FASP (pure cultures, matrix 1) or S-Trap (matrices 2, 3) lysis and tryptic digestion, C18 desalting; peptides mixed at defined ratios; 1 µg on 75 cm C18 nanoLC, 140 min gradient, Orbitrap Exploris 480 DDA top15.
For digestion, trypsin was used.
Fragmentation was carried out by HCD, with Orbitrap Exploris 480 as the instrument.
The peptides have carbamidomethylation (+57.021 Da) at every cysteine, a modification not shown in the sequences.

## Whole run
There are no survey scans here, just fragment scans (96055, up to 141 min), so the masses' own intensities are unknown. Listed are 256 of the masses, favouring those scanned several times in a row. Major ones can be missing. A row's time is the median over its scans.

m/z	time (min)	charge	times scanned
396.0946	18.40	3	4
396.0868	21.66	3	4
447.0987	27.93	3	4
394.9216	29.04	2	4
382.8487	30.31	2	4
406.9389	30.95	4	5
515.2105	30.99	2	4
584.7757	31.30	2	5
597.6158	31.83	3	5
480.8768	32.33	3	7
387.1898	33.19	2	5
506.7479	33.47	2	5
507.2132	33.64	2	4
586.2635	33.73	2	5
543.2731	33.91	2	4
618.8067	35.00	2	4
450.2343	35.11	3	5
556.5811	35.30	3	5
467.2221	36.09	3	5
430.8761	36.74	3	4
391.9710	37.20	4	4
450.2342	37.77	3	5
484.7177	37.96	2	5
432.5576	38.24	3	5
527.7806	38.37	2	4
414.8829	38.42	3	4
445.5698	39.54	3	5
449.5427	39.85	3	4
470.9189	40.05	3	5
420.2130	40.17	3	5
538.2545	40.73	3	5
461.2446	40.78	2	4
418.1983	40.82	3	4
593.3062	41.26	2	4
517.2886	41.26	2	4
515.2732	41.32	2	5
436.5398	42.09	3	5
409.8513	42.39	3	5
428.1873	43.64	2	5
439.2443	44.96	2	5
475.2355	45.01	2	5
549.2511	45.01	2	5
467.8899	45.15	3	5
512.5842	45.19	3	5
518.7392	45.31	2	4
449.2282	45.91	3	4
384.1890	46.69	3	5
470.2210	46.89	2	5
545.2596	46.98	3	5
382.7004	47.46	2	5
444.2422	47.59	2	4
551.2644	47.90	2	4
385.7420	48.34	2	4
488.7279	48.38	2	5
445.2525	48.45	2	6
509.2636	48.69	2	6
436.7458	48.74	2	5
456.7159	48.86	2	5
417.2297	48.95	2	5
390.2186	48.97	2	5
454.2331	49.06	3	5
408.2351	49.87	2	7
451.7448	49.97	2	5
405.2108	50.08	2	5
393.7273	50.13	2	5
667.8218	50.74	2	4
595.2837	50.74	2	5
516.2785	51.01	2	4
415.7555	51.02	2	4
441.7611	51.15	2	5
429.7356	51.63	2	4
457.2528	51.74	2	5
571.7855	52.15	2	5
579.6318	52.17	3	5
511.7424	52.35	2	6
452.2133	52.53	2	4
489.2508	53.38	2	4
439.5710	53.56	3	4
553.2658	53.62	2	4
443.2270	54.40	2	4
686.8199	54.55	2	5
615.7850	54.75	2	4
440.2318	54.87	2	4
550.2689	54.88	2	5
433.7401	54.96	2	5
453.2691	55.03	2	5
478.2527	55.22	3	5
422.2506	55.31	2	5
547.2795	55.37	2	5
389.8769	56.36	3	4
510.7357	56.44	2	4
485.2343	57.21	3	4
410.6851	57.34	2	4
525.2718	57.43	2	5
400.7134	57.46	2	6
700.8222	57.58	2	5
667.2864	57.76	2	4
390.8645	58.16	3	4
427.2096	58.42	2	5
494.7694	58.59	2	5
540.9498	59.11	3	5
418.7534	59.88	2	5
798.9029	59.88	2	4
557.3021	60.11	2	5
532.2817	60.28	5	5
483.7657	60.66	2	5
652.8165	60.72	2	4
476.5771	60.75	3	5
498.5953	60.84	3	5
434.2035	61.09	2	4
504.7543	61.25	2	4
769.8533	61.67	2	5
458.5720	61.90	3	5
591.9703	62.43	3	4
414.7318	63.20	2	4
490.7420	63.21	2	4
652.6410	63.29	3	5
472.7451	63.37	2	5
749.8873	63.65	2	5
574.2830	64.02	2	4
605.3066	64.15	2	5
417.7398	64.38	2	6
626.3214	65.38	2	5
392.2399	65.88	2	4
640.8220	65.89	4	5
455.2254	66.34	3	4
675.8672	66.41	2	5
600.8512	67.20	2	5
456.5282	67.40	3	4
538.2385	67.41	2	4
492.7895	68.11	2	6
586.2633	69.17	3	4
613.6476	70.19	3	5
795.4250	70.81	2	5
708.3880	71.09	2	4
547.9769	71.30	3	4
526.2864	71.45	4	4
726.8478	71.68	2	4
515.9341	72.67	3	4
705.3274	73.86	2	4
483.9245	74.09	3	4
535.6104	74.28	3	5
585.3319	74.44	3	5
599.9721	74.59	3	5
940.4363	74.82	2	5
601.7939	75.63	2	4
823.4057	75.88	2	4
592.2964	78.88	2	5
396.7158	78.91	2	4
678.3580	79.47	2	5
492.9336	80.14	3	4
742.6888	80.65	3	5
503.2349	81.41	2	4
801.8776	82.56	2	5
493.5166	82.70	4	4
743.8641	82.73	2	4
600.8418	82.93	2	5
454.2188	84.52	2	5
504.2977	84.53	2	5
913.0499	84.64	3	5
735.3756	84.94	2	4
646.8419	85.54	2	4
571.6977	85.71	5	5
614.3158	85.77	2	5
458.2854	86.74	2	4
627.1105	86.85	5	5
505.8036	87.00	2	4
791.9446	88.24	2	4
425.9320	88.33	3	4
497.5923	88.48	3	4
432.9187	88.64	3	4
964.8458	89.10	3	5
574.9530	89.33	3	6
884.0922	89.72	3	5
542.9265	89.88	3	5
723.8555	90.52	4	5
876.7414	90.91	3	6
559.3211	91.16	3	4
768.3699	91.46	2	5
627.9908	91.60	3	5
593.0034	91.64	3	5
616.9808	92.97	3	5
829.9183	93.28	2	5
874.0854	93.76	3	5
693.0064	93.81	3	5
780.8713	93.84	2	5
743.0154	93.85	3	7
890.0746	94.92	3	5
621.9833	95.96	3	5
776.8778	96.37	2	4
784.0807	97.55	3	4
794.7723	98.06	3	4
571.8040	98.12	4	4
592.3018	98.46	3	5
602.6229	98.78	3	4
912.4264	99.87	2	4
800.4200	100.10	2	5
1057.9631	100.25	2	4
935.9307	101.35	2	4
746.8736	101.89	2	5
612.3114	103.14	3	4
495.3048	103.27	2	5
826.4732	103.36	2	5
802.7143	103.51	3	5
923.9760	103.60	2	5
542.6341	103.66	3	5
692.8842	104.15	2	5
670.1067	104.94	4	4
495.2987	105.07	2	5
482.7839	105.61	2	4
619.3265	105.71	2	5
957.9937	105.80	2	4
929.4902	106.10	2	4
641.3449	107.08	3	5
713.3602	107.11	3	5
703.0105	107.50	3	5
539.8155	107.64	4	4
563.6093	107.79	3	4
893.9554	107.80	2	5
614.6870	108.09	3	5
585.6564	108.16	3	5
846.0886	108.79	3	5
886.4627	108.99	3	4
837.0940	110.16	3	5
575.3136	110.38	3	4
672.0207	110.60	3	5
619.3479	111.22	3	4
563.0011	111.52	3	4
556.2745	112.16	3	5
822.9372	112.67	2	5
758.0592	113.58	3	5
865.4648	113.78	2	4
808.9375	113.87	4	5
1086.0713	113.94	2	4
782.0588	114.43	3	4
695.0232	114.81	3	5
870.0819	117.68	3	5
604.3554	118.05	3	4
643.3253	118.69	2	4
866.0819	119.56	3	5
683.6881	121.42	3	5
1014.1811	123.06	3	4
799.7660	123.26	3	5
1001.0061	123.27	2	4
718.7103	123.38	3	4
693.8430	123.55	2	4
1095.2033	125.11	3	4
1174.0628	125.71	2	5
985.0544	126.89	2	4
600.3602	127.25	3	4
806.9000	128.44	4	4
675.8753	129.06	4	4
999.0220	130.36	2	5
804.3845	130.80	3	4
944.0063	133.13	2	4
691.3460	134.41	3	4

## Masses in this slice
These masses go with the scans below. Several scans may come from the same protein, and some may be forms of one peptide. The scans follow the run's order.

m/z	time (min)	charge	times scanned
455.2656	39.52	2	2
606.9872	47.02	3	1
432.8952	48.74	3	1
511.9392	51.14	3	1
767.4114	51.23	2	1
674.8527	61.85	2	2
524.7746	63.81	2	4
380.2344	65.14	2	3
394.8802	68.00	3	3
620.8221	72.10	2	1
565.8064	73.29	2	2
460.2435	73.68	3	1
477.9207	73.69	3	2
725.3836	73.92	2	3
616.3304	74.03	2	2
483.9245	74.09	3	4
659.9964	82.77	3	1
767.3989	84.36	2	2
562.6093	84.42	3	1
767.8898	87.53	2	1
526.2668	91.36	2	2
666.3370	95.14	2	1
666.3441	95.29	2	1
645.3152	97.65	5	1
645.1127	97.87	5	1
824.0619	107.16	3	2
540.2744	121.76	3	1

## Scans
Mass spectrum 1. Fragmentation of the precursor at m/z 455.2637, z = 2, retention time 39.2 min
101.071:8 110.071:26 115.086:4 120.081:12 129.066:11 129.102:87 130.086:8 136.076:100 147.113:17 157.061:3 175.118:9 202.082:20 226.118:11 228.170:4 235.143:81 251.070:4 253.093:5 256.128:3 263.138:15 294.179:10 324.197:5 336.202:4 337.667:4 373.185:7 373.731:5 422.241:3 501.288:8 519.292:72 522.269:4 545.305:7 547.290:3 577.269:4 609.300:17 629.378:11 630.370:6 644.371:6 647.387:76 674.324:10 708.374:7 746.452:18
Top candidate: YVKPQFK, 99%
From: Exported ErfK/YbiS/YhnG protein (RL0869, Q1MKY9, Rhizobium johnstonii)
Matched peaks: 147.113: y1; 294.179: y2; 422.241: y3; 519.292: y4; 647.387: y5; 324.197: y5++; 746.452: y6; 373.731: y6++; 263.138: b2; 129.102: y1-H2O; 130.086: y1-NH3; 235.143: a2; 226.118: int PQ; 228.170: int VK; 373.185: int PQF; 101.071: imm Q; 120.081: imm F; 136.076: imm Y

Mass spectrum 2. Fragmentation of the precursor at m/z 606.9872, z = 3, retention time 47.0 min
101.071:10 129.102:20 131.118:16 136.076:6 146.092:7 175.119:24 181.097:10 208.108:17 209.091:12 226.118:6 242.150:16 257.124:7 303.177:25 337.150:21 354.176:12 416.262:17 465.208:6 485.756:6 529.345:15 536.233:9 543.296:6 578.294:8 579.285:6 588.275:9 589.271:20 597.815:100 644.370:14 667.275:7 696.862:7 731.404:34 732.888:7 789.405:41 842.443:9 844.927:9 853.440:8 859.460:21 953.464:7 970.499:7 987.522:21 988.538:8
Top candidate: LQNAGIRQDDYIKER, 80%; another sequence or form, 20%
From: Parvulin-like PPIase (ppiD, Q1MGE3, Rhizobium johnstonii), if the peptide is right
Matched peaks: 175.119: y1; 696.862: y11++; 789.405: y13++; 853.440: y14++; 242.150: b2; 844.927: y14-NH3++; 101.071: imm Q; 136.076: imm Y
Apparently also in the isolation window: QPQQSDLIQR (2+, m/z 606.82): 226.118: b2; 303.177: y2; 354.176: b3; 416.262: y3; 529.345: y4; 644.370: y5; 731.404: y6; 859.460: y7; 987.522: y8

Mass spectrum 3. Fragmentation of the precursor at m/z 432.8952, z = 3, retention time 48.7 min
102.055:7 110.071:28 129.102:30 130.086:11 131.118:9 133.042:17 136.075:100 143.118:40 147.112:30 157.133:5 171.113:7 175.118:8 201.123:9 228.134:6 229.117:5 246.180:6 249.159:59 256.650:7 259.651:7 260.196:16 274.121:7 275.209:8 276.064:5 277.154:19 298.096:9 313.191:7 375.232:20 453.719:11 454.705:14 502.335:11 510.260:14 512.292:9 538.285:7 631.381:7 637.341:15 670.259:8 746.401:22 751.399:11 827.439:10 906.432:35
Top candidate: unknown

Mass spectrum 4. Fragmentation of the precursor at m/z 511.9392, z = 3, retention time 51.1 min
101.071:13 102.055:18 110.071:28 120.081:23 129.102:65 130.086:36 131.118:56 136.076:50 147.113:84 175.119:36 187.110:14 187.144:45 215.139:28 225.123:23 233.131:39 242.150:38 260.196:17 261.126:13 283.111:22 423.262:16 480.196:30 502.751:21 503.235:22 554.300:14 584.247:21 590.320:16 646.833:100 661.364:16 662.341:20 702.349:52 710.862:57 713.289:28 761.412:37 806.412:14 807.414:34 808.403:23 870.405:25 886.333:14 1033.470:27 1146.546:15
Top candidate: LQNAGIRQDDYIK, 99%
From: Parvulin-like PPIase (ppiD, Q1MGE3, Rhizobium johnstonii)
Matched peaks: 147.113: y1; 260.196: y2; 423.262: y3; 646.833: y11++; 710.862: y12++; 242.150: b2; 129.102: y1-H2O; 130.086: y1-NH3; 702.349: y12-NH3++; 225.123: b2-NH3; 101.071: imm Q; 136.076: imm Y

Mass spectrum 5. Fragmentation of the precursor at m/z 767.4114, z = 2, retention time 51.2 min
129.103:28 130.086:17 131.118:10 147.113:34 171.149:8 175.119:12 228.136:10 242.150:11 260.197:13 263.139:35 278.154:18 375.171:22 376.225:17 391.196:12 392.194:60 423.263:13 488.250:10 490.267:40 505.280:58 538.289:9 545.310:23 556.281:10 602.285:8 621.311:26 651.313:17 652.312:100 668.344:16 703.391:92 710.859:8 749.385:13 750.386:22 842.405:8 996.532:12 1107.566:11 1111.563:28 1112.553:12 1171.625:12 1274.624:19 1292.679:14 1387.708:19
The same neutral mass as scan 4, in a different charge state and at about the same time. Shared peaks include scan 4's b2, y1, y2, y3 and y12++.
Top candidate: LQNAGIRQDDYIK, 90%
From: Parvulin-like PPIase (ppiD, Q1MGE3, Rhizobium johnstonii)
Matched peaks: 147.113: y1; 260.197: y2; 423.263: y3; 538.289: y4; 391.196: y6++; 1107.566: y9; 1292.679: y11; 710.859: y12++; 242.150: b2; 996.532: b9; 1111.563: b10; 556.281: b10++; 1274.624: b11; 1387.708: b12; 129.103: y1-H2O; 130.086: y1-NH3

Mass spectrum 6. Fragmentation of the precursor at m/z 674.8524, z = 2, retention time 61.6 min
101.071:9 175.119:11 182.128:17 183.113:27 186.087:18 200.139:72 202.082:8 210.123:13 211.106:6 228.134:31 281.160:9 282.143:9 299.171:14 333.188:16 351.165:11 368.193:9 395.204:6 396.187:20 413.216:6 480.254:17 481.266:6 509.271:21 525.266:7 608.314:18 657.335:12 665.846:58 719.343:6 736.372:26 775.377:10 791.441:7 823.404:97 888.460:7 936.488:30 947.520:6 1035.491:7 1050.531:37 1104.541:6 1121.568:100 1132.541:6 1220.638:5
Top candidate: QVANLSQQFGTR, 99%
From: Parvulin-like PPIase (ppiD, Q1MGE3, Rhizobium johnstonii)
Matched peaks: 175.119: y1; 333.188: y3; 480.254: y4; 608.314: y5; 736.372: y6; 823.404: y7; 936.488: y8; 1050.531: y9; 1121.568: y10; 1220.638: y11; 228.134: b2; 299.171: b3; 413.216: b4; 719.343: y6-NH3; 1104.541: y10-NH3; 210.123: b2-H2O; 211.106: b2-NH3; 281.160: b3-H2O; 282.143: b3-NH3; 395.204: b4-H2O; 396.187: b4-NH3; 509.271: b5-NH3; 101.071: a1; 200.139: a2; 665.846: parent-H2O++; 186.087: int AN

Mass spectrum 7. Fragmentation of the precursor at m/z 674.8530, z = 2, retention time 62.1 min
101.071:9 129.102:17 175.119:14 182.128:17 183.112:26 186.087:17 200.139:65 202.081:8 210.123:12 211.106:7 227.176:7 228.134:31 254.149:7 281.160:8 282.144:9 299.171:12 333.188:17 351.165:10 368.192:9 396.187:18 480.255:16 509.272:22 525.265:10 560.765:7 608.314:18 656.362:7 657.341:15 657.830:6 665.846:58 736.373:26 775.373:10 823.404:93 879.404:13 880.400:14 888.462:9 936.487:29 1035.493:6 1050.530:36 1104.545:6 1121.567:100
The same precursor as scan 6 and at about the same time. The peaks in common include that scan's y3, y4, y5, y6, y7, y8, y9 and y10.
Top candidate: QVANLSQQFGTR, 99%
From: Parvulin-like PPIase (ppiD, Q1MGE3, Rhizobium johnstonii)
Matched peaks: 175.119: y1; 333.188: y3; 480.255: y4; 608.314: y5; 736.373: y6; 823.404: y7; 936.487: y8; 1050.530: y9; 1121.567: y10; 228.134: b2; 299.171: b3; 1104.545: y10-NH3; 210.123: b2-H2O; 211.106: b2-NH3; 281.160: b3-H2O; 282.144: b3-NH3; 396.187: b4-NH3; 509.272: b5-NH3; 101.071: a1; 200.139: a2; 665.846: parent-H2O++; 186.087: int AN

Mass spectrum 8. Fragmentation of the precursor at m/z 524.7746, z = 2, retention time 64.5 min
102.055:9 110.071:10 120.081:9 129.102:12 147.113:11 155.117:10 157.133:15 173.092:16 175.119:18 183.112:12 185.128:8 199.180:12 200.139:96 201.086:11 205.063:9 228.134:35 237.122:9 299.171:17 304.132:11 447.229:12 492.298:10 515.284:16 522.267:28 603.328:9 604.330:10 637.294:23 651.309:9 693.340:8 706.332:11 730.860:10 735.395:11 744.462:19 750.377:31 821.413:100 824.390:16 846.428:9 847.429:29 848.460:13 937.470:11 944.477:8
Top candidate: not identified

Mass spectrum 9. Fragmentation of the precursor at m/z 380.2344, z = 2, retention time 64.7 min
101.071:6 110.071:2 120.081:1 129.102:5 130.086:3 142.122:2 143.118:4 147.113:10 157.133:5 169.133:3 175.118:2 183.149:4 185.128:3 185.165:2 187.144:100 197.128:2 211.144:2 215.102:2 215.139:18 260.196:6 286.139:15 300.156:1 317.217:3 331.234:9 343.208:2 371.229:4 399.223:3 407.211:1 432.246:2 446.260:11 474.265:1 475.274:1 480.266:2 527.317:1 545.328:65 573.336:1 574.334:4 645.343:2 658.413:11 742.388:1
Top candidate: TLVDALK, 95%
From: Parvulin-like PPIase (ppiD, Q1MGE3, Rhizobium johnstonii)
Matched peaks: 147.113: y1; 260.196: y2; 331.234: y3; 446.260: y4; 545.328: y5; 658.413: y6; 215.139: b2; 129.102: y1-H2O; 130.086: y1-NH3; 527.317: y5-H2O; 197.128: b2-H2O; 187.144: a2; 371.229: parent-H2O++; 157.133: int AL-CO; 185.128: int AL; 215.102: int VD; 286.139: int VDA; 300.156: int DAL; 399.223: int LVDA

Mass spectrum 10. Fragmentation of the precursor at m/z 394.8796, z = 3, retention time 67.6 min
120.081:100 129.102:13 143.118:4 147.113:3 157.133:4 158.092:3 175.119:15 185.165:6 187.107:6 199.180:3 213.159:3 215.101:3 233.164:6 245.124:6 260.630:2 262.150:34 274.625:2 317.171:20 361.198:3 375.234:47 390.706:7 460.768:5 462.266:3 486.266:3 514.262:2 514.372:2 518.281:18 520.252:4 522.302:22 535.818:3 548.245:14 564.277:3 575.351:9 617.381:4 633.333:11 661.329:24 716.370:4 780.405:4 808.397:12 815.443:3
Top candidate: FDRELFISR, 99%
From: Parvulin-like PPIase (ppiD, Q1MGE3, Rhizobium johnstonii)
Matched peaks: 175.119: y1; 262.150: y2; 375.234: y3; 522.302: y4; 460.768: y7++; 518.281: y8++; 548.245: b4; 274.625: b4++; 661.329: b5; 808.397: b6; 158.092: y1-NH3; 245.124: y2-NH3; 617.381: y5-H2O; 520.252: a4; 633.333: a5; 780.405: a6; 514.262: int DREL; 120.081: imm F

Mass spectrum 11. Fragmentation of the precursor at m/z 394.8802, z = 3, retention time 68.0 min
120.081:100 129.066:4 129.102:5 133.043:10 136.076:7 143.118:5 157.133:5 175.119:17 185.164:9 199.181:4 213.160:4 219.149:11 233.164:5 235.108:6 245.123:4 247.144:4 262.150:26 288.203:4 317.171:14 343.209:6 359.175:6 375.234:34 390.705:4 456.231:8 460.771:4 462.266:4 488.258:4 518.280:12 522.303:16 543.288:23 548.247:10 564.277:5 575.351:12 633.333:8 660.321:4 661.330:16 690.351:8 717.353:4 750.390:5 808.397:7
The same precursor as scan 10 and at about the same time. The peaks in common include scan 10's b5, b6, y1, y2, y3, y4, y7++ and y8++.
Top candidate: FDRELFISR, 99%
From: Parvulin-like PPIase (ppiD, Q1MGE3, Rhizobium johnstonii)
Matched peaks: 175.119: y1; 262.150: y2; 375.234: y3; 522.303: y4; 460.771: y7++; 518.280: y8++; 548.247: b4; 661.330: b5; 808.397: b6; 245.123: y2-NH3; 235.108: a2; 633.333: a5; 120.081: imm F

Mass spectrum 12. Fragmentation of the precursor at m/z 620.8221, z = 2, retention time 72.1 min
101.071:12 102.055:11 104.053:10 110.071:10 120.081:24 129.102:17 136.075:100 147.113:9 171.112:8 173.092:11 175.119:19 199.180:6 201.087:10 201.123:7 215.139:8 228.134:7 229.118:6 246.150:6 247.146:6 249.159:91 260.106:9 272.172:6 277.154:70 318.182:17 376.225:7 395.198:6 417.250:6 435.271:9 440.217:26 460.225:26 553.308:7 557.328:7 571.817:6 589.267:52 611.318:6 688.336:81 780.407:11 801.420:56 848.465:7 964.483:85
Top candidate: YLYLVEGNNR, 99%
From: Exported ErfK/YbiS/YhnG protein (RL0869, Q1MKY9, Rhizobium johnstonii)
Matched peaks: 175.119: y1; 460.225: y4; 589.267: y5; 688.336: y6; 801.420: y7; 964.483: y8; 277.154: b2; 440.217: b3; 249.159: a2; 201.123: int VE-CO; 229.118: int VE; 376.225: int YLV; 102.055: imm E; 136.075: imm Y

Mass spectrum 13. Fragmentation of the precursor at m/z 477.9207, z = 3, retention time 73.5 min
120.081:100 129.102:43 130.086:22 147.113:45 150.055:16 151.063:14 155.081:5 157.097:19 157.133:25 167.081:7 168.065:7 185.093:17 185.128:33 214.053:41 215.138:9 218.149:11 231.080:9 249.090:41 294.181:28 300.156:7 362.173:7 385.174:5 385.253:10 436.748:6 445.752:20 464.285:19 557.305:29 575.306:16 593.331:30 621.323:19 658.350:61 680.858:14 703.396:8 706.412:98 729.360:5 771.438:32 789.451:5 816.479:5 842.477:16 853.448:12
Top candidate: AFTAD(-h2o)QLKDELAK, 45%; AFT(-h2o)ADQLKDELAK, 45%; another sequence or form, 10%
From: Large ribosomal subunit protein uL29 (rpmC, Q1MID3, Rhizobium johnstonii)
Matched peaks (best match): 147.113: y1; 218.149: y2; 575.306: y5; 703.396: y6; 816.479: y7; 680.858: y12++; 729.360: b7; 129.102: y1-H2O; 130.086: y1-NH3; 120.081: imm F

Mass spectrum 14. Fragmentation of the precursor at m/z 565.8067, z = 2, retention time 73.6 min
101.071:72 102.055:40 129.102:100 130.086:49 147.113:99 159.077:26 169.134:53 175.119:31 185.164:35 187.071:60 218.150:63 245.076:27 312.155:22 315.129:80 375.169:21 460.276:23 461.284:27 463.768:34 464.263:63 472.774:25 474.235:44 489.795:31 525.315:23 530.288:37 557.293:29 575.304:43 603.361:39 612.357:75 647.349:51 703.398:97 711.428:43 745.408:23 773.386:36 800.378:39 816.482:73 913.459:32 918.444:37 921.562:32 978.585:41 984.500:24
Top candidate: ADQLKDELAK, 99%
From: Large ribosomal subunit protein uL29 (rpmC, Q1MID3, Rhizobium johnstonii)
Matched peaks: 147.113: y1; 218.150: y2; 460.276: y4; 575.304: y5; 703.398: y6; 816.482: y7; 472.774: y8++; 530.288: y9++; 187.071: b2; 315.129: b3; 800.378: b7; 913.459: b8; 984.500: b9; 129.102: y1-H2O; 130.086: y1-NH3; 463.768: y8-H2O++; 464.263: y8-NH3++; 159.077: a2; 557.293: parent-NH3++; 245.076: int DE; 101.071: imm Q; 102.055: imm E

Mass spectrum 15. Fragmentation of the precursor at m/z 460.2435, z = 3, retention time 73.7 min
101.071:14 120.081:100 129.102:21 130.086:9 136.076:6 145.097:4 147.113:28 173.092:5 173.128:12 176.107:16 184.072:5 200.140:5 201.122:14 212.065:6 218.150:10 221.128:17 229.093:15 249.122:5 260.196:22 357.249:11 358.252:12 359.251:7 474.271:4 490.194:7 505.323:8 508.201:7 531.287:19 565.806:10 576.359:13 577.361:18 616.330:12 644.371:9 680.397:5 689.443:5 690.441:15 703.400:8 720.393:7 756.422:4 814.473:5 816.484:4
Relative to scan 14, this peptide measures about 248.11 Da heavier. Recurring here: scan 14's y1, y2, y6 and y7.
Top candidate: FTADQLKDELAK, 99%
From: Large ribosomal subunit protein uL29 (rpmC, Q1MID3, Rhizobium johnstonii)
Matched peaks: 147.113: y1; 218.150: y2; 703.400: y6; 816.484: y7; 565.806: y10++; 616.330: y11++; 249.122: b2; 129.102: y1-H2O; 130.086: y1-NH3; 200.140: y2-H2O; 201.122: y2-NH3; 221.128: a2; 145.097: int TA-CO; 173.092: int TA; 101.071: imm Q; 120.081: imm F

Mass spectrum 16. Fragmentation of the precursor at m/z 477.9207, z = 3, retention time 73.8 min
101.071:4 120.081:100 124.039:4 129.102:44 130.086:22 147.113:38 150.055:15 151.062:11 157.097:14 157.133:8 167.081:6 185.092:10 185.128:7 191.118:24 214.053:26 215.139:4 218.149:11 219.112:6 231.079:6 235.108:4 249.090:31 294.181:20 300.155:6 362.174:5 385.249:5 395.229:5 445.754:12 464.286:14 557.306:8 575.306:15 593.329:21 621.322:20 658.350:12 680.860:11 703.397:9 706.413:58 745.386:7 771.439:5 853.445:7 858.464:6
Top candidate: AFTAD(-h2o)QLKDELAK, 45%; AFT(-h2o)ADQLKDELAK, 45%; another sequence or form, 10%
From: Large ribosomal subunit protein uL29 (rpmC, Q1MID3, Rhizobium johnstonii)
Matched peaks (best match): 147.113: y1; 218.149: y2; 575.306: y5; 703.397: y6; 680.860: y12++; 219.112: b2; 129.102: y1-H2O; 130.086: y1-NH3; 191.118: a2; 101.071: imm Q; 120.081: imm F

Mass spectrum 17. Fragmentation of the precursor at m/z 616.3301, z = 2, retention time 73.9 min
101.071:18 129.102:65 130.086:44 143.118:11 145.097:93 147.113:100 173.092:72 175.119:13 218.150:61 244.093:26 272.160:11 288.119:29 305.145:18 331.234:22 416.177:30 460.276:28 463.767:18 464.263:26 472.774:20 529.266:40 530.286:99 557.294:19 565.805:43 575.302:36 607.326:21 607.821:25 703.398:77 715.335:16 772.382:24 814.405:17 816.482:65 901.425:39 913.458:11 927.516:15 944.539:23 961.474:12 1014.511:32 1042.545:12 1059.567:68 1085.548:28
Against scan 14, this peptide measures about 101.05 Da heavier. Recurring here: scan 14's y1, y2, y4, y5, y6, y7, y8++ and y9++. Shifted by that mass: scan 14's b2 to 288.119 (b3 here), b3 to 416.177 (b4 here), b7 to 901.425 (b8 here), b8 to 1014.511 (b9 here), b9 to 1085.548 (b10 here).
Top candidate: TADQLKDELAK, 99%
From: Large ribosomal subunit protein uL29 (rpmC, Q1MID3, Rhizobium johnstonii)
Matched peaks: 147.113: y1; 218.150: y2; 331.234: y3; 460.276: y4; 575.302: y5; 703.398: y6; 816.482: y7; 944.539: y8; 472.774: y8++; 1059.567: y9; 530.286: y9++; 565.805: y10++; 173.092: b2; 288.119: b3; 416.177: b4; 529.266: b5; 772.382: b7; 901.425: b8; 1014.511: b9; 1085.548: b10; 129.102: y1-H2O; 130.086: y1-NH3; 557.294: y5-H2O; 927.516: y8-NH3; 463.767: y8-H2O++; 464.263: y8-NH3++; 1042.545: y9-NH3; 145.097: a2; 607.326: parent-H2O++; 607.821: parent-NH3++; 244.093: int DQ; 101.071: imm Q

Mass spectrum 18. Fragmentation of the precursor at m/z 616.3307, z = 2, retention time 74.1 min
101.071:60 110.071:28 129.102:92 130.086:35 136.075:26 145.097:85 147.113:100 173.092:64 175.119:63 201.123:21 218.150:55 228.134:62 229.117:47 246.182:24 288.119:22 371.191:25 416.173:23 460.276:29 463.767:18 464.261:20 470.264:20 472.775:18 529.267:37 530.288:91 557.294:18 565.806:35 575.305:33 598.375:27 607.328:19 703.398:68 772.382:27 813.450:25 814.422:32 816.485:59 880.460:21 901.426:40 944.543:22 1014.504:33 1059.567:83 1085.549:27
Same precursor as scan 17 and at about the same time. Shared peaks include scan 17's y5, y6, y7, y8, y8++, y9, y9++ and y10++.
Top candidate: TADQLKDELAK, 99%
From: Large ribosomal subunit protein uL29 (rpmC, Q1MID3, Rhizobium johnstonii)
Matched peaks: 147.113: y1; 218.150: y2; 460.276: y4; 575.305: y5; 703.398: y6; 816.485: y7; 944.543: y8; 472.775: y8++; 1059.567: y9; 530.288: y9++; 565.806: y10++; 173.092: b2; 288.119: b3; 416.173: b4; 529.267: b5; 772.382: b7; 901.426: b8; 1014.504: b9; 1085.549: b10; 129.102: y1-H2O; 130.086: y1-NH3; 201.123: y2-NH3; 557.294: y5-H2O; 463.767: y8-H2O++; 464.261: y8-NH3++; 145.097: a2; 607.328: parent-H2O++; 101.071: imm Q

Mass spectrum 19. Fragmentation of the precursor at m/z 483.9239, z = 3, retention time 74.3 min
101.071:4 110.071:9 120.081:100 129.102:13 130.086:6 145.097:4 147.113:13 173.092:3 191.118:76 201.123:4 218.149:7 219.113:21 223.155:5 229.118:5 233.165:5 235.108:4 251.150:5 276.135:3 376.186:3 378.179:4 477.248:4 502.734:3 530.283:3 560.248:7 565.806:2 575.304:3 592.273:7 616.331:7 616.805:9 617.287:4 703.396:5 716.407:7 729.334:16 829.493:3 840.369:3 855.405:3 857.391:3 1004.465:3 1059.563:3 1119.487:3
Compared with scan 15, the neutral mass is about 71.04 Da heavier. Recurring here: that scan's y1, y2, y6, y10++ and y11++.
Top candidate: AFTADQLKDELAK, 99%
From: Large ribosomal subunit protein uL29 (rpmC, Q1MID3, Rhizobium johnstonii)
Matched peaks: 147.113: y1; 218.149: y2; 575.304: y5; 703.396: y6; 1059.563: y9; 530.283: y9++; 565.806: y10++; 616.331: y11++; 219.113: b2; 616.805: b11++; 129.102: y1-H2O; 130.086: y1-NH3; 201.123: y2-NH3; 191.118: a2; 145.097: int TA-CO; 173.092: int TA; 101.071: imm Q; 120.081: imm F
Apparently also in the isolation window: AFIDFQHDVCAK (3+, m/z 484.23): 378.179: y3; 477.248: y4; 592.273: y5; 729.334: y6; 857.391: y7; 1004.465: y8; 1119.487: y9

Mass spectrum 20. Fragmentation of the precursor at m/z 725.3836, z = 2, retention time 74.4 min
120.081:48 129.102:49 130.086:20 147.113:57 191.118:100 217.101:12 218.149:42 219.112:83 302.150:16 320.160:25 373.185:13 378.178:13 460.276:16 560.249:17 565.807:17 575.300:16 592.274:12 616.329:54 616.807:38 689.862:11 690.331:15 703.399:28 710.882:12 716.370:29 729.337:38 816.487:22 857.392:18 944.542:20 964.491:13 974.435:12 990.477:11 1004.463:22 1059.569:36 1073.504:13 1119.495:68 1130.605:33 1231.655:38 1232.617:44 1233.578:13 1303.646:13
The same neutral mass as scan 19, in a different charge state and at about the same time. The peaks in common include scan 19's b11++, y1, y2, y5, y6, y9, y10++ and y11++.
Top candidate: AFTADQLKDELAK, 99%
From: Large ribosomal subunit protein uL29 (rpmC, Q1MID3, Rhizobium johnstonii)
Matched peaks: 147.113: y1; 218.149: y2; 460.276: y4; 575.300: y5; 703.399: y6; 816.487: y7; 944.542: y8; 1059.569: y9; 1130.605: y10; 565.807: y10++; 1231.655: y11; 616.329: y11++; 689.862: y12++; 219.112: b2; 320.160: b3; 990.477: b9; 1232.617: b11; 616.807: b11++; 1303.646: b12; 129.102: y1-H2O; 130.086: y1-NH3; 302.150: b3-H2O; 373.185: b4-H2O; 191.118: a2; 716.370: parent-H2O++; 120.081: imm F
Apparently also in the isolation window: AFIDFQHDVCAK (2+, m/z 725.84): 378.178: y3; 592.274: y5; 729.337: y6; 857.392: y7; 974.435: b8; 1004.463: y8; 1073.504: b9

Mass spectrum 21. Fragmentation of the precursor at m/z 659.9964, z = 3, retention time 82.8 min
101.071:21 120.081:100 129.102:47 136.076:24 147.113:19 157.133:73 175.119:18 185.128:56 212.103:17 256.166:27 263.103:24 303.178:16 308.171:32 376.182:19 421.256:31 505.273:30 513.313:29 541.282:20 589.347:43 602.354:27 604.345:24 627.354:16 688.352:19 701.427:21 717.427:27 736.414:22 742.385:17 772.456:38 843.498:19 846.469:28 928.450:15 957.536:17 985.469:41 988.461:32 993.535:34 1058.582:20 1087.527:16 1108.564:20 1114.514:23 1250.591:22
Top candidate: GHIIPAFQEGGEDNPLGAR, 99%
From: Exported ErfK/YbiS/YhnG protein (RL0869, Q1MKY9, Rhizobium johnstonii)
Matched peaks: 175.119: y1; 303.178: y3; 513.313: y5; 627.354: y6; 742.385: y7; 928.450: y9; 985.469: y10; 1114.514: y11; 308.171: b3; 421.256: b4; 589.347: b6; 736.414: b7; 846.469: b8-H2O; 212.103: int NP; 101.071: imm Q; 120.081: imm F
Apparently also in the isolation window: FDTNAAVLIDNK (2+, m/z 660.84): 147.113: y1; 263.103: b2; 376.182: y3; 602.354: y5; 772.456: y7; 843.498: y8; 957.536: y9; 1058.582: y10

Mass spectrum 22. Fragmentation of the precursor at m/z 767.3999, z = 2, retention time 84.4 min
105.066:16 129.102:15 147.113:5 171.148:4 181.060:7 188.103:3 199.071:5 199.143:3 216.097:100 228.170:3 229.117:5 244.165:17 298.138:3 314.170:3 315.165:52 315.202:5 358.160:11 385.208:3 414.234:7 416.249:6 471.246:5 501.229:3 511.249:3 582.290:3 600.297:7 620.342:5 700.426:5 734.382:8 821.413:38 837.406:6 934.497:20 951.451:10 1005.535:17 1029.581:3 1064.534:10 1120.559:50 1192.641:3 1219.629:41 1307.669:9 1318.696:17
Top candidate: SQVVDAISNGFTAPK, 99%
From: Parvulin-like PPIase (ppiD, Q1MGE3, Rhizobium johnstonii)
Matched peaks: 147.113: y1; 244.165: y2; 315.202: y3; 416.249: y4; 620.342: y6; 734.382: y7; 821.413: y8; 934.497: y9; 1005.535: y10; 1120.559: y11; 1219.629: y12; 1318.696: y13; 216.097: b2; 315.165: b3; 414.234: b4; 600.297: b6; 129.102: y1-H2O; 199.071: b2-NH3; 298.138: b3-NH3; 511.249: b5-H2O; 582.290: b6-H2O; 188.103: a2; 171.148: int VV-CO; 199.143: int VV; 314.170: int VVD; 385.208: int VVDA
Apparently also in the isolation window: LDEILNGEAQGFTK (2+, m/z 767.89): 229.117: b2; 358.160: b3; 471.246: b4; 837.406: y8; 951.451: y9; 1064.534: y10

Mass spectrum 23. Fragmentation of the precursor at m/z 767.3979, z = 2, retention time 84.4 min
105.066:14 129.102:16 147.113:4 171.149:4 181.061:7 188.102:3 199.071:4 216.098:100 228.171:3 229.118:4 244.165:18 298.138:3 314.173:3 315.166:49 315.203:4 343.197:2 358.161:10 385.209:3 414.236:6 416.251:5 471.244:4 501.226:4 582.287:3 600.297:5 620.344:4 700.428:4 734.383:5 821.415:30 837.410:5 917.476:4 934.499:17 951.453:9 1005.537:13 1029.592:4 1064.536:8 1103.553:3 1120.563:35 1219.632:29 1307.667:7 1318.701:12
The same precursor as scan 22 and at about the same time. The peaks in common include scan 22's y6, y7, y8, y9, y10, y11, y12 and y13.
Top candidate: SQVVDAISNGFTAPK, 99%
From: Parvulin-like PPIase (ppiD, Q1MGE3, Rhizobium johnstonii)
Matched peaks: 147.113: y1; 244.165: y2; 315.203: y3; 416.251: y4; 620.344: y6; 734.383: y7; 821.415: y8; 934.499: y9; 1005.537: y10; 1120.563: y11; 1219.632: y12; 1318.701: y13; 216.098: b2; 315.166: b3; 414.236: b4; 600.297: b6; 129.102: y1-H2O; 917.476: y9-NH3; 199.071: b2-NH3; 298.138: b3-NH3; 582.287: b6-H2O; 188.102: a2; 314.173: int VVD; 385.209: int VVDA
Apparently also in the isolation window: LDEILNGEAQGFTK (2+, m/z 767.89): 229.118: b2; 358.161: b3; 471.244: b4; 837.410: y8; 951.453: y9; 1064.536: y10

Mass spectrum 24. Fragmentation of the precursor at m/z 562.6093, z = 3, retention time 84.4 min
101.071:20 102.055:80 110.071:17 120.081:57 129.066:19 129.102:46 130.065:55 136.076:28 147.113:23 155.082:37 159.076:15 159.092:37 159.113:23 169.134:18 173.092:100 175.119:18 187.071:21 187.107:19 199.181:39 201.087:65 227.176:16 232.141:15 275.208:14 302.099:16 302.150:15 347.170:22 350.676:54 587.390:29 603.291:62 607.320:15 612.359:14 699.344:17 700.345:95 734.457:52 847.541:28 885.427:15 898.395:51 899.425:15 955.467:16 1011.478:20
Top candidate: KAEWPSWTPPAEMR, 90%
From: Exported ErfK/YbiS/YhnG protein (RL0869, Q1MKY9, Rhizobium johnstonii)
Matched peaks: 175.119: y1; 603.291: y5; 302.150: y5++; 700.345: y6; 350.676: y6++; 699.344: b6; 885.427: b7; 102.055: imm E; 159.092: imm W

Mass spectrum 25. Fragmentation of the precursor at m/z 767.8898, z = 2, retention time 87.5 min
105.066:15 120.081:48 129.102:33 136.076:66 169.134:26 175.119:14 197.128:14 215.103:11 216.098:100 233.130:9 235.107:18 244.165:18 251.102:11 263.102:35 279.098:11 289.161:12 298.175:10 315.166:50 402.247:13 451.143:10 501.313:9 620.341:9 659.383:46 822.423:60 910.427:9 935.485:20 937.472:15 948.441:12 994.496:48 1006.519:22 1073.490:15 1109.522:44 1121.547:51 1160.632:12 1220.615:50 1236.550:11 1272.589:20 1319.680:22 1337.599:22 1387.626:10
Relative to scan 22, this peptide measures about 0.98 Da heavier. Recurring here: that scan's b2, b3, y2 and y6. Shifted by that mass: scan 22's y9 to 935.485, y10 to 1006.519, y11 to 1121.547, y12 to 1220.615, y13 to 1319.680.
Top candidate: SQVVDAISN(deam)GFTAPK, 95%
From: Parvulin-like PPIase (ppiD, Q1MGE3, Rhizobium johnstonii)
Matched peaks: 244.165: y2; 620.341: y6; 935.485: y9; 1006.519: y10; 1121.547: y11; 1220.615: y12; 1319.680: y13; 216.098: b2; 315.166: b3; 129.102: y1-H2O; 298.175: y3-NH3; 120.081: imm F

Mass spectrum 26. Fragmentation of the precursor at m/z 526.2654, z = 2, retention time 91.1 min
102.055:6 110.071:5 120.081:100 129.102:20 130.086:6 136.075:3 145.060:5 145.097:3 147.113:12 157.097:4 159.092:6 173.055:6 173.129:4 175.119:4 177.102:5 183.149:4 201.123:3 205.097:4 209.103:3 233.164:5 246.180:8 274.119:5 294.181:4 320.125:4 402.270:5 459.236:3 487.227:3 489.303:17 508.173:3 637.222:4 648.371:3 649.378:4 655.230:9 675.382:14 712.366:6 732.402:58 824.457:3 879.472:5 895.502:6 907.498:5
Top candidate: DGFGWSGVVK, 99%
From: Exported ErfK/YbiS/YhnG protein (RL0869, Q1MKY9, Rhizobium johnstonii)
Matched peaks: 147.113: y1; 246.180: y2; 402.270: y4; 489.303: y5; 675.382: y6; 732.402: y7; 879.472: y8; 173.055: b2; 320.125: b3; 129.102: y1-H2O; 130.086: y1-NH3; 145.060: a2; 157.097: int GV; 177.102: int GF-CO; 205.097: int GF; 274.119: int WS; 120.081: imm F; 159.092: imm W

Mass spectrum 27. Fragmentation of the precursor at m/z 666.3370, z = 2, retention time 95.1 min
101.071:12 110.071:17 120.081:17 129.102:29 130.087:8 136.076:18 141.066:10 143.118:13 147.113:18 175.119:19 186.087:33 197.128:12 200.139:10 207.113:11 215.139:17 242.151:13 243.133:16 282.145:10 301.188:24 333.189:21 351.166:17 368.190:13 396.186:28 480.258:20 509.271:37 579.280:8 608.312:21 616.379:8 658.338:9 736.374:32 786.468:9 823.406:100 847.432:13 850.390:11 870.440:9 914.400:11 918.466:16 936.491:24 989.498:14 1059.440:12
Compared with scan 6, the neutral mass is about 17.03 Da lighter. The peaks in common include that scan's y1, y3, y4, y5, y6, y7 and y8. Shifted by that mass: scan 6's b3 to 282.145, b4 to 396.186.
Top candidate: (pyro)-QVANLSQQFGTR, 99%
From: Parvulin-like PPIase (ppiD, Q1MGE3, Rhizobium johnstonii)
Matched peaks: 175.119: y1; 333.189: y3; 480.258: y4; 608.312: y5; 736.374: y6; 823.406: y7; 936.491: y8; 282.145: b3; 396.186: b4; 509.271: b5; 579.280: b6-NH3; 368.190: a4; 186.087: int AN; 101.071: imm Q; 120.081: imm F

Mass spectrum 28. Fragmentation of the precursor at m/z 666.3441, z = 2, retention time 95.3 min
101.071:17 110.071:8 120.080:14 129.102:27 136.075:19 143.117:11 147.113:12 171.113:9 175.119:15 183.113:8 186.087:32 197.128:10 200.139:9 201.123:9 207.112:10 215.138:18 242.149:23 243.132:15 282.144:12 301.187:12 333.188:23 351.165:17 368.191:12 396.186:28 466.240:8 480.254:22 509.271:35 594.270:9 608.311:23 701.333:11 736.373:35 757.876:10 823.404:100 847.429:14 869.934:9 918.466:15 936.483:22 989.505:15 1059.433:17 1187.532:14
The same precursor as scan 27 and at about the same time. The peaks in common include scan 27's b5, y1, y3, y4, y5, y6, y7 and y8.
Top candidate: (pyro)-QVANLSQQFGTR, 90%
From: Parvulin-like PPIase (ppiD, Q1MGE3, Rhizobium johnstonii)
Matched peaks: 175.119: y1; 333.188: y3; 480.254: y4; 608.311: y5; 736.373: y6; 823.404: y7; 936.483: y8; 282.144: b3; 396.186: b4; 509.271: b5; 183.113: a2; 368.191: a4; 143.117: int VA-CO; 171.113: int VA; 186.087: int AN; 201.123: int LS; 101.071: imm Q; 120.080: imm F

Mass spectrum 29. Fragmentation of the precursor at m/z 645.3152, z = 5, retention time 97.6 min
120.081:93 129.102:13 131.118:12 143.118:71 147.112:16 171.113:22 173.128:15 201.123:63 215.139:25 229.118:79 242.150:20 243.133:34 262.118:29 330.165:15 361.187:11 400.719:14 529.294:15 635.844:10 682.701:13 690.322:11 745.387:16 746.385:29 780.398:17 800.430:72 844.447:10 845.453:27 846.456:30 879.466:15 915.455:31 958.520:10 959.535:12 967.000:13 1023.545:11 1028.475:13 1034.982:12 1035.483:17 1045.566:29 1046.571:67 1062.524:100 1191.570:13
Top candidate: LQPGDIADAATVTDDQIHEAFDKSKDTYR via the M+2 peak, 50%; another sequence or form, 50%
From: Parvulin-like PPIase (ppiD, Q1MGE3, Rhizobium johnstonii), if the peptide is right
Matched peaks: 1034.982: y17++; 690.322: y17+++; 242.150: b2; 879.466: y7-H2O; 120.081: imm F; 1035.483: y17++ 13C

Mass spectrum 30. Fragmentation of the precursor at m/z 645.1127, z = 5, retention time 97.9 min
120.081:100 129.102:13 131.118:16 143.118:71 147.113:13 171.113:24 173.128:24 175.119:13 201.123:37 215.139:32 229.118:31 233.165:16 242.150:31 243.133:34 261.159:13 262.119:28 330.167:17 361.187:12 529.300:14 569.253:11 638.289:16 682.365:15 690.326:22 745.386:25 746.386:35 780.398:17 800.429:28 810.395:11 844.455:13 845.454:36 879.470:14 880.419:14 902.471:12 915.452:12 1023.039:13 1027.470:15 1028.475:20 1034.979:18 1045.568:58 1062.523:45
Top candidate: LQPGDIADAATVTDDQIHEAFDKSKDTYR via the M+1 peak, 60%; another sequence or form, 40%
From: Parvulin-like PPIase (ppiD, Q1MGE3, Rhizobium johnstonii), if the peptide is right
Matched peaks: 175.119: y1; 1034.979: y17++; 690.326: y17+++; 242.150: b2; 810.395: b8; 879.470: y7-H2O; 569.253: int PGDIAD; 120.081: imm F

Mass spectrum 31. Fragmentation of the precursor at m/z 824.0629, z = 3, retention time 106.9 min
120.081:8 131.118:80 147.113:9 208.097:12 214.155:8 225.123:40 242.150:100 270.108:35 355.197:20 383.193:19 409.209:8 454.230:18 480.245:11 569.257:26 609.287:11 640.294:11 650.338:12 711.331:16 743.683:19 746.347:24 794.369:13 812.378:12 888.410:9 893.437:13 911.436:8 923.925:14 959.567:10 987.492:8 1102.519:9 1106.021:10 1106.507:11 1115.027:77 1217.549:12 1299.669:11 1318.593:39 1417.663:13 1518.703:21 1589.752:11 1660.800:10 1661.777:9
Top candidate: LQPGDIADAATVTDDQIHEAFDK, 99%
From: Parvulin-like PPIase (ppiD, Q1MGE3, Rhizobium johnstonii)
Matched peaks: 147.113: y1; 409.209: y3; 480.245: y4; 609.287: y5; 746.347: y6; 987.492: y8; 1102.519: y9; 1217.549: y10; 1318.593: y11; 1417.663: y12; 1518.703: y13; 1589.752: y14; 1660.800: y15; 888.410: y16++; 923.925: y17++; 711.331: y20+++; 1115.027: y21++; 743.683: y21+++; 242.150: b2; 1106.021: y21-H2O++; 1106.507: y21-NH3++; 225.123: b2-NH3; 214.155: a2; 270.108: int PGD; 383.193: int PGDI; 454.230: int PGDIA; 569.257: int PGDIAD; 120.081: imm F

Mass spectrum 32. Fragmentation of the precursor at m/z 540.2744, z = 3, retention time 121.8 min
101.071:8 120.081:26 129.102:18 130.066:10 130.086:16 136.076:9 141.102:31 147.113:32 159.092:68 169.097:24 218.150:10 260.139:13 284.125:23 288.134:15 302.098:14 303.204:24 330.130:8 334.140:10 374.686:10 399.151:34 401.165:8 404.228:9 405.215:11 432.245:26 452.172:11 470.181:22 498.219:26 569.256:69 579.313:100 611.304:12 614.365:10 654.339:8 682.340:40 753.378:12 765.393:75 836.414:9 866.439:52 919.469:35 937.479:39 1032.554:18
Top candidate: APADDVLATWFEGVK, 99%
From: Parvulin-like PPIase (ppiD, Q1MGE3, Rhizobium johnstonii)
Matched peaks: 147.113: y1; 303.204: y3; 432.245: y4; 579.313: y5; 765.393: y6; 866.439: y7; 937.479: y8; 169.097: b2; 569.256: b6; 682.340: b7; 753.378: b8; 129.102: y1-H2O; 130.086: y1-NH3; 374.686: y6-NH3++; 919.469: y8-H2O; 1032.554: y9-H2O; 452.172: b5-H2O; 836.414: b9-H2O; 141.102: a2; 260.139: int TW-CO; 284.125: int PAD; 288.134: int TW; 302.098: int ADD; 330.130: int DDV; 334.140: int FEG; 399.151: int PADD; 401.165: int ADDV; 498.219: int PADDV; 611.304: int PADDVL; 120.081: imm F; 159.092: imm W

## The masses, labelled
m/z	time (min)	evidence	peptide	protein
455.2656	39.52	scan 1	YVKPQFK	Exported ErfK/YbiS/YhnG protein (Q1MKY9)
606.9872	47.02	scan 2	LQNAGIRQDDYIKER (uncertain)	ppiD, if the peptide is right
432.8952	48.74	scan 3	unknown	-
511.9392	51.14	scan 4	LQNAGIRQDDYIK	ppiD
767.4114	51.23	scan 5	LQNAGIRQDDYIK	ppiD
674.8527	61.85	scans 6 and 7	QVANLSQQFGTR	ppiD
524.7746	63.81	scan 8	unknown	-
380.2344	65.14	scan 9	TLVDALK	ppiD
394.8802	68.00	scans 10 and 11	FDRELFISR	ppiD
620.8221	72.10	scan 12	YLYLVEGNNR	Exported ErfK/YbiS/YhnG protein (Q1MKY9)
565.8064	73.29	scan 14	ADQLKDELAK	rpmC
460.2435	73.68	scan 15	FTADQLKDELAK	rpmC
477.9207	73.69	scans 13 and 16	AFTAD(-h2o)QLKDELAK (site uncertain)	rpmC
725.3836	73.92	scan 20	AFTADQLKDELAK	rpmC
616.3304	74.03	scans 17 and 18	TADQLKDELAK	rpmC
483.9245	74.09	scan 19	AFTADQLKDELAK	rpmC
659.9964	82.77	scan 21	GHIIPAFQEGGEDNPLGAR	Exported ErfK/YbiS/YhnG protein (Q1MKY9)
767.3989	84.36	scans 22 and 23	SQVVDAISNGFTAPK	ppiD
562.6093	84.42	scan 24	KAEWPSWTPPAEMR	Exported ErfK/YbiS/YhnG protein (Q1MKY9)
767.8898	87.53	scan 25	SQVVDAISN(deam)GFTAPK	ppiD
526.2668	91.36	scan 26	DGFGWSGVVK	Exported ErfK/YbiS/YhnG protein (Q1MKY9)
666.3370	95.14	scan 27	(pyro)-QVANLSQQFGTR	ppiD
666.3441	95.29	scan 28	(pyro)-QVANLSQQFGTR	ppiD
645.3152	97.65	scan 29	LQPGDIADAATVTDDQIHEAFDKSKDTYR via the M+2 peak (only a guess)	ppiD, if the peptide is right
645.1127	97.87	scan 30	LQPGDIADAATVTDDQIHEAFDKSKDTYR via the M+1 peak (uncertain)	ppiD, if the peptide is right
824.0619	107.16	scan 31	LQPGDIADAATVTDDQIHEAFDK	ppiD
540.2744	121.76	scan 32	APADDVLATWFEGVK	ppiD

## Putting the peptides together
- Scans 1, 12, 21, 24 and 26: 5 peptides of Exported ErfK/YbiS/YhnG protein (RL0869, Q1MKY9, Rhizobium johnstonii). These scans cover residues 49-55, 78-87, 98-107, 111-124 and 131-149 of its 230 residues.
- Scans 4, 5, 6, 7, 9, 10, 11, 22, 23, 25, 27, 28, 31 and 32: 7 peptides of Parvulin-like PPIase (ppiD, Q1MGE3, Rhizobium johnstonii). These scans cover residues 63-74, 132-153, 162-183, 207-221 and 237-259 of its 630 residues. Scans 2, 29 and 30 may belong here too.
- Scans 13, 14, 15, 16, 17, 18, 19 and 20: 4 peptides of Large ribosomal subunit protein uL29 (rpmC, Q1MID3, Rhizobium johnstonii). These scans cover residues 8-20 of its 66 residues.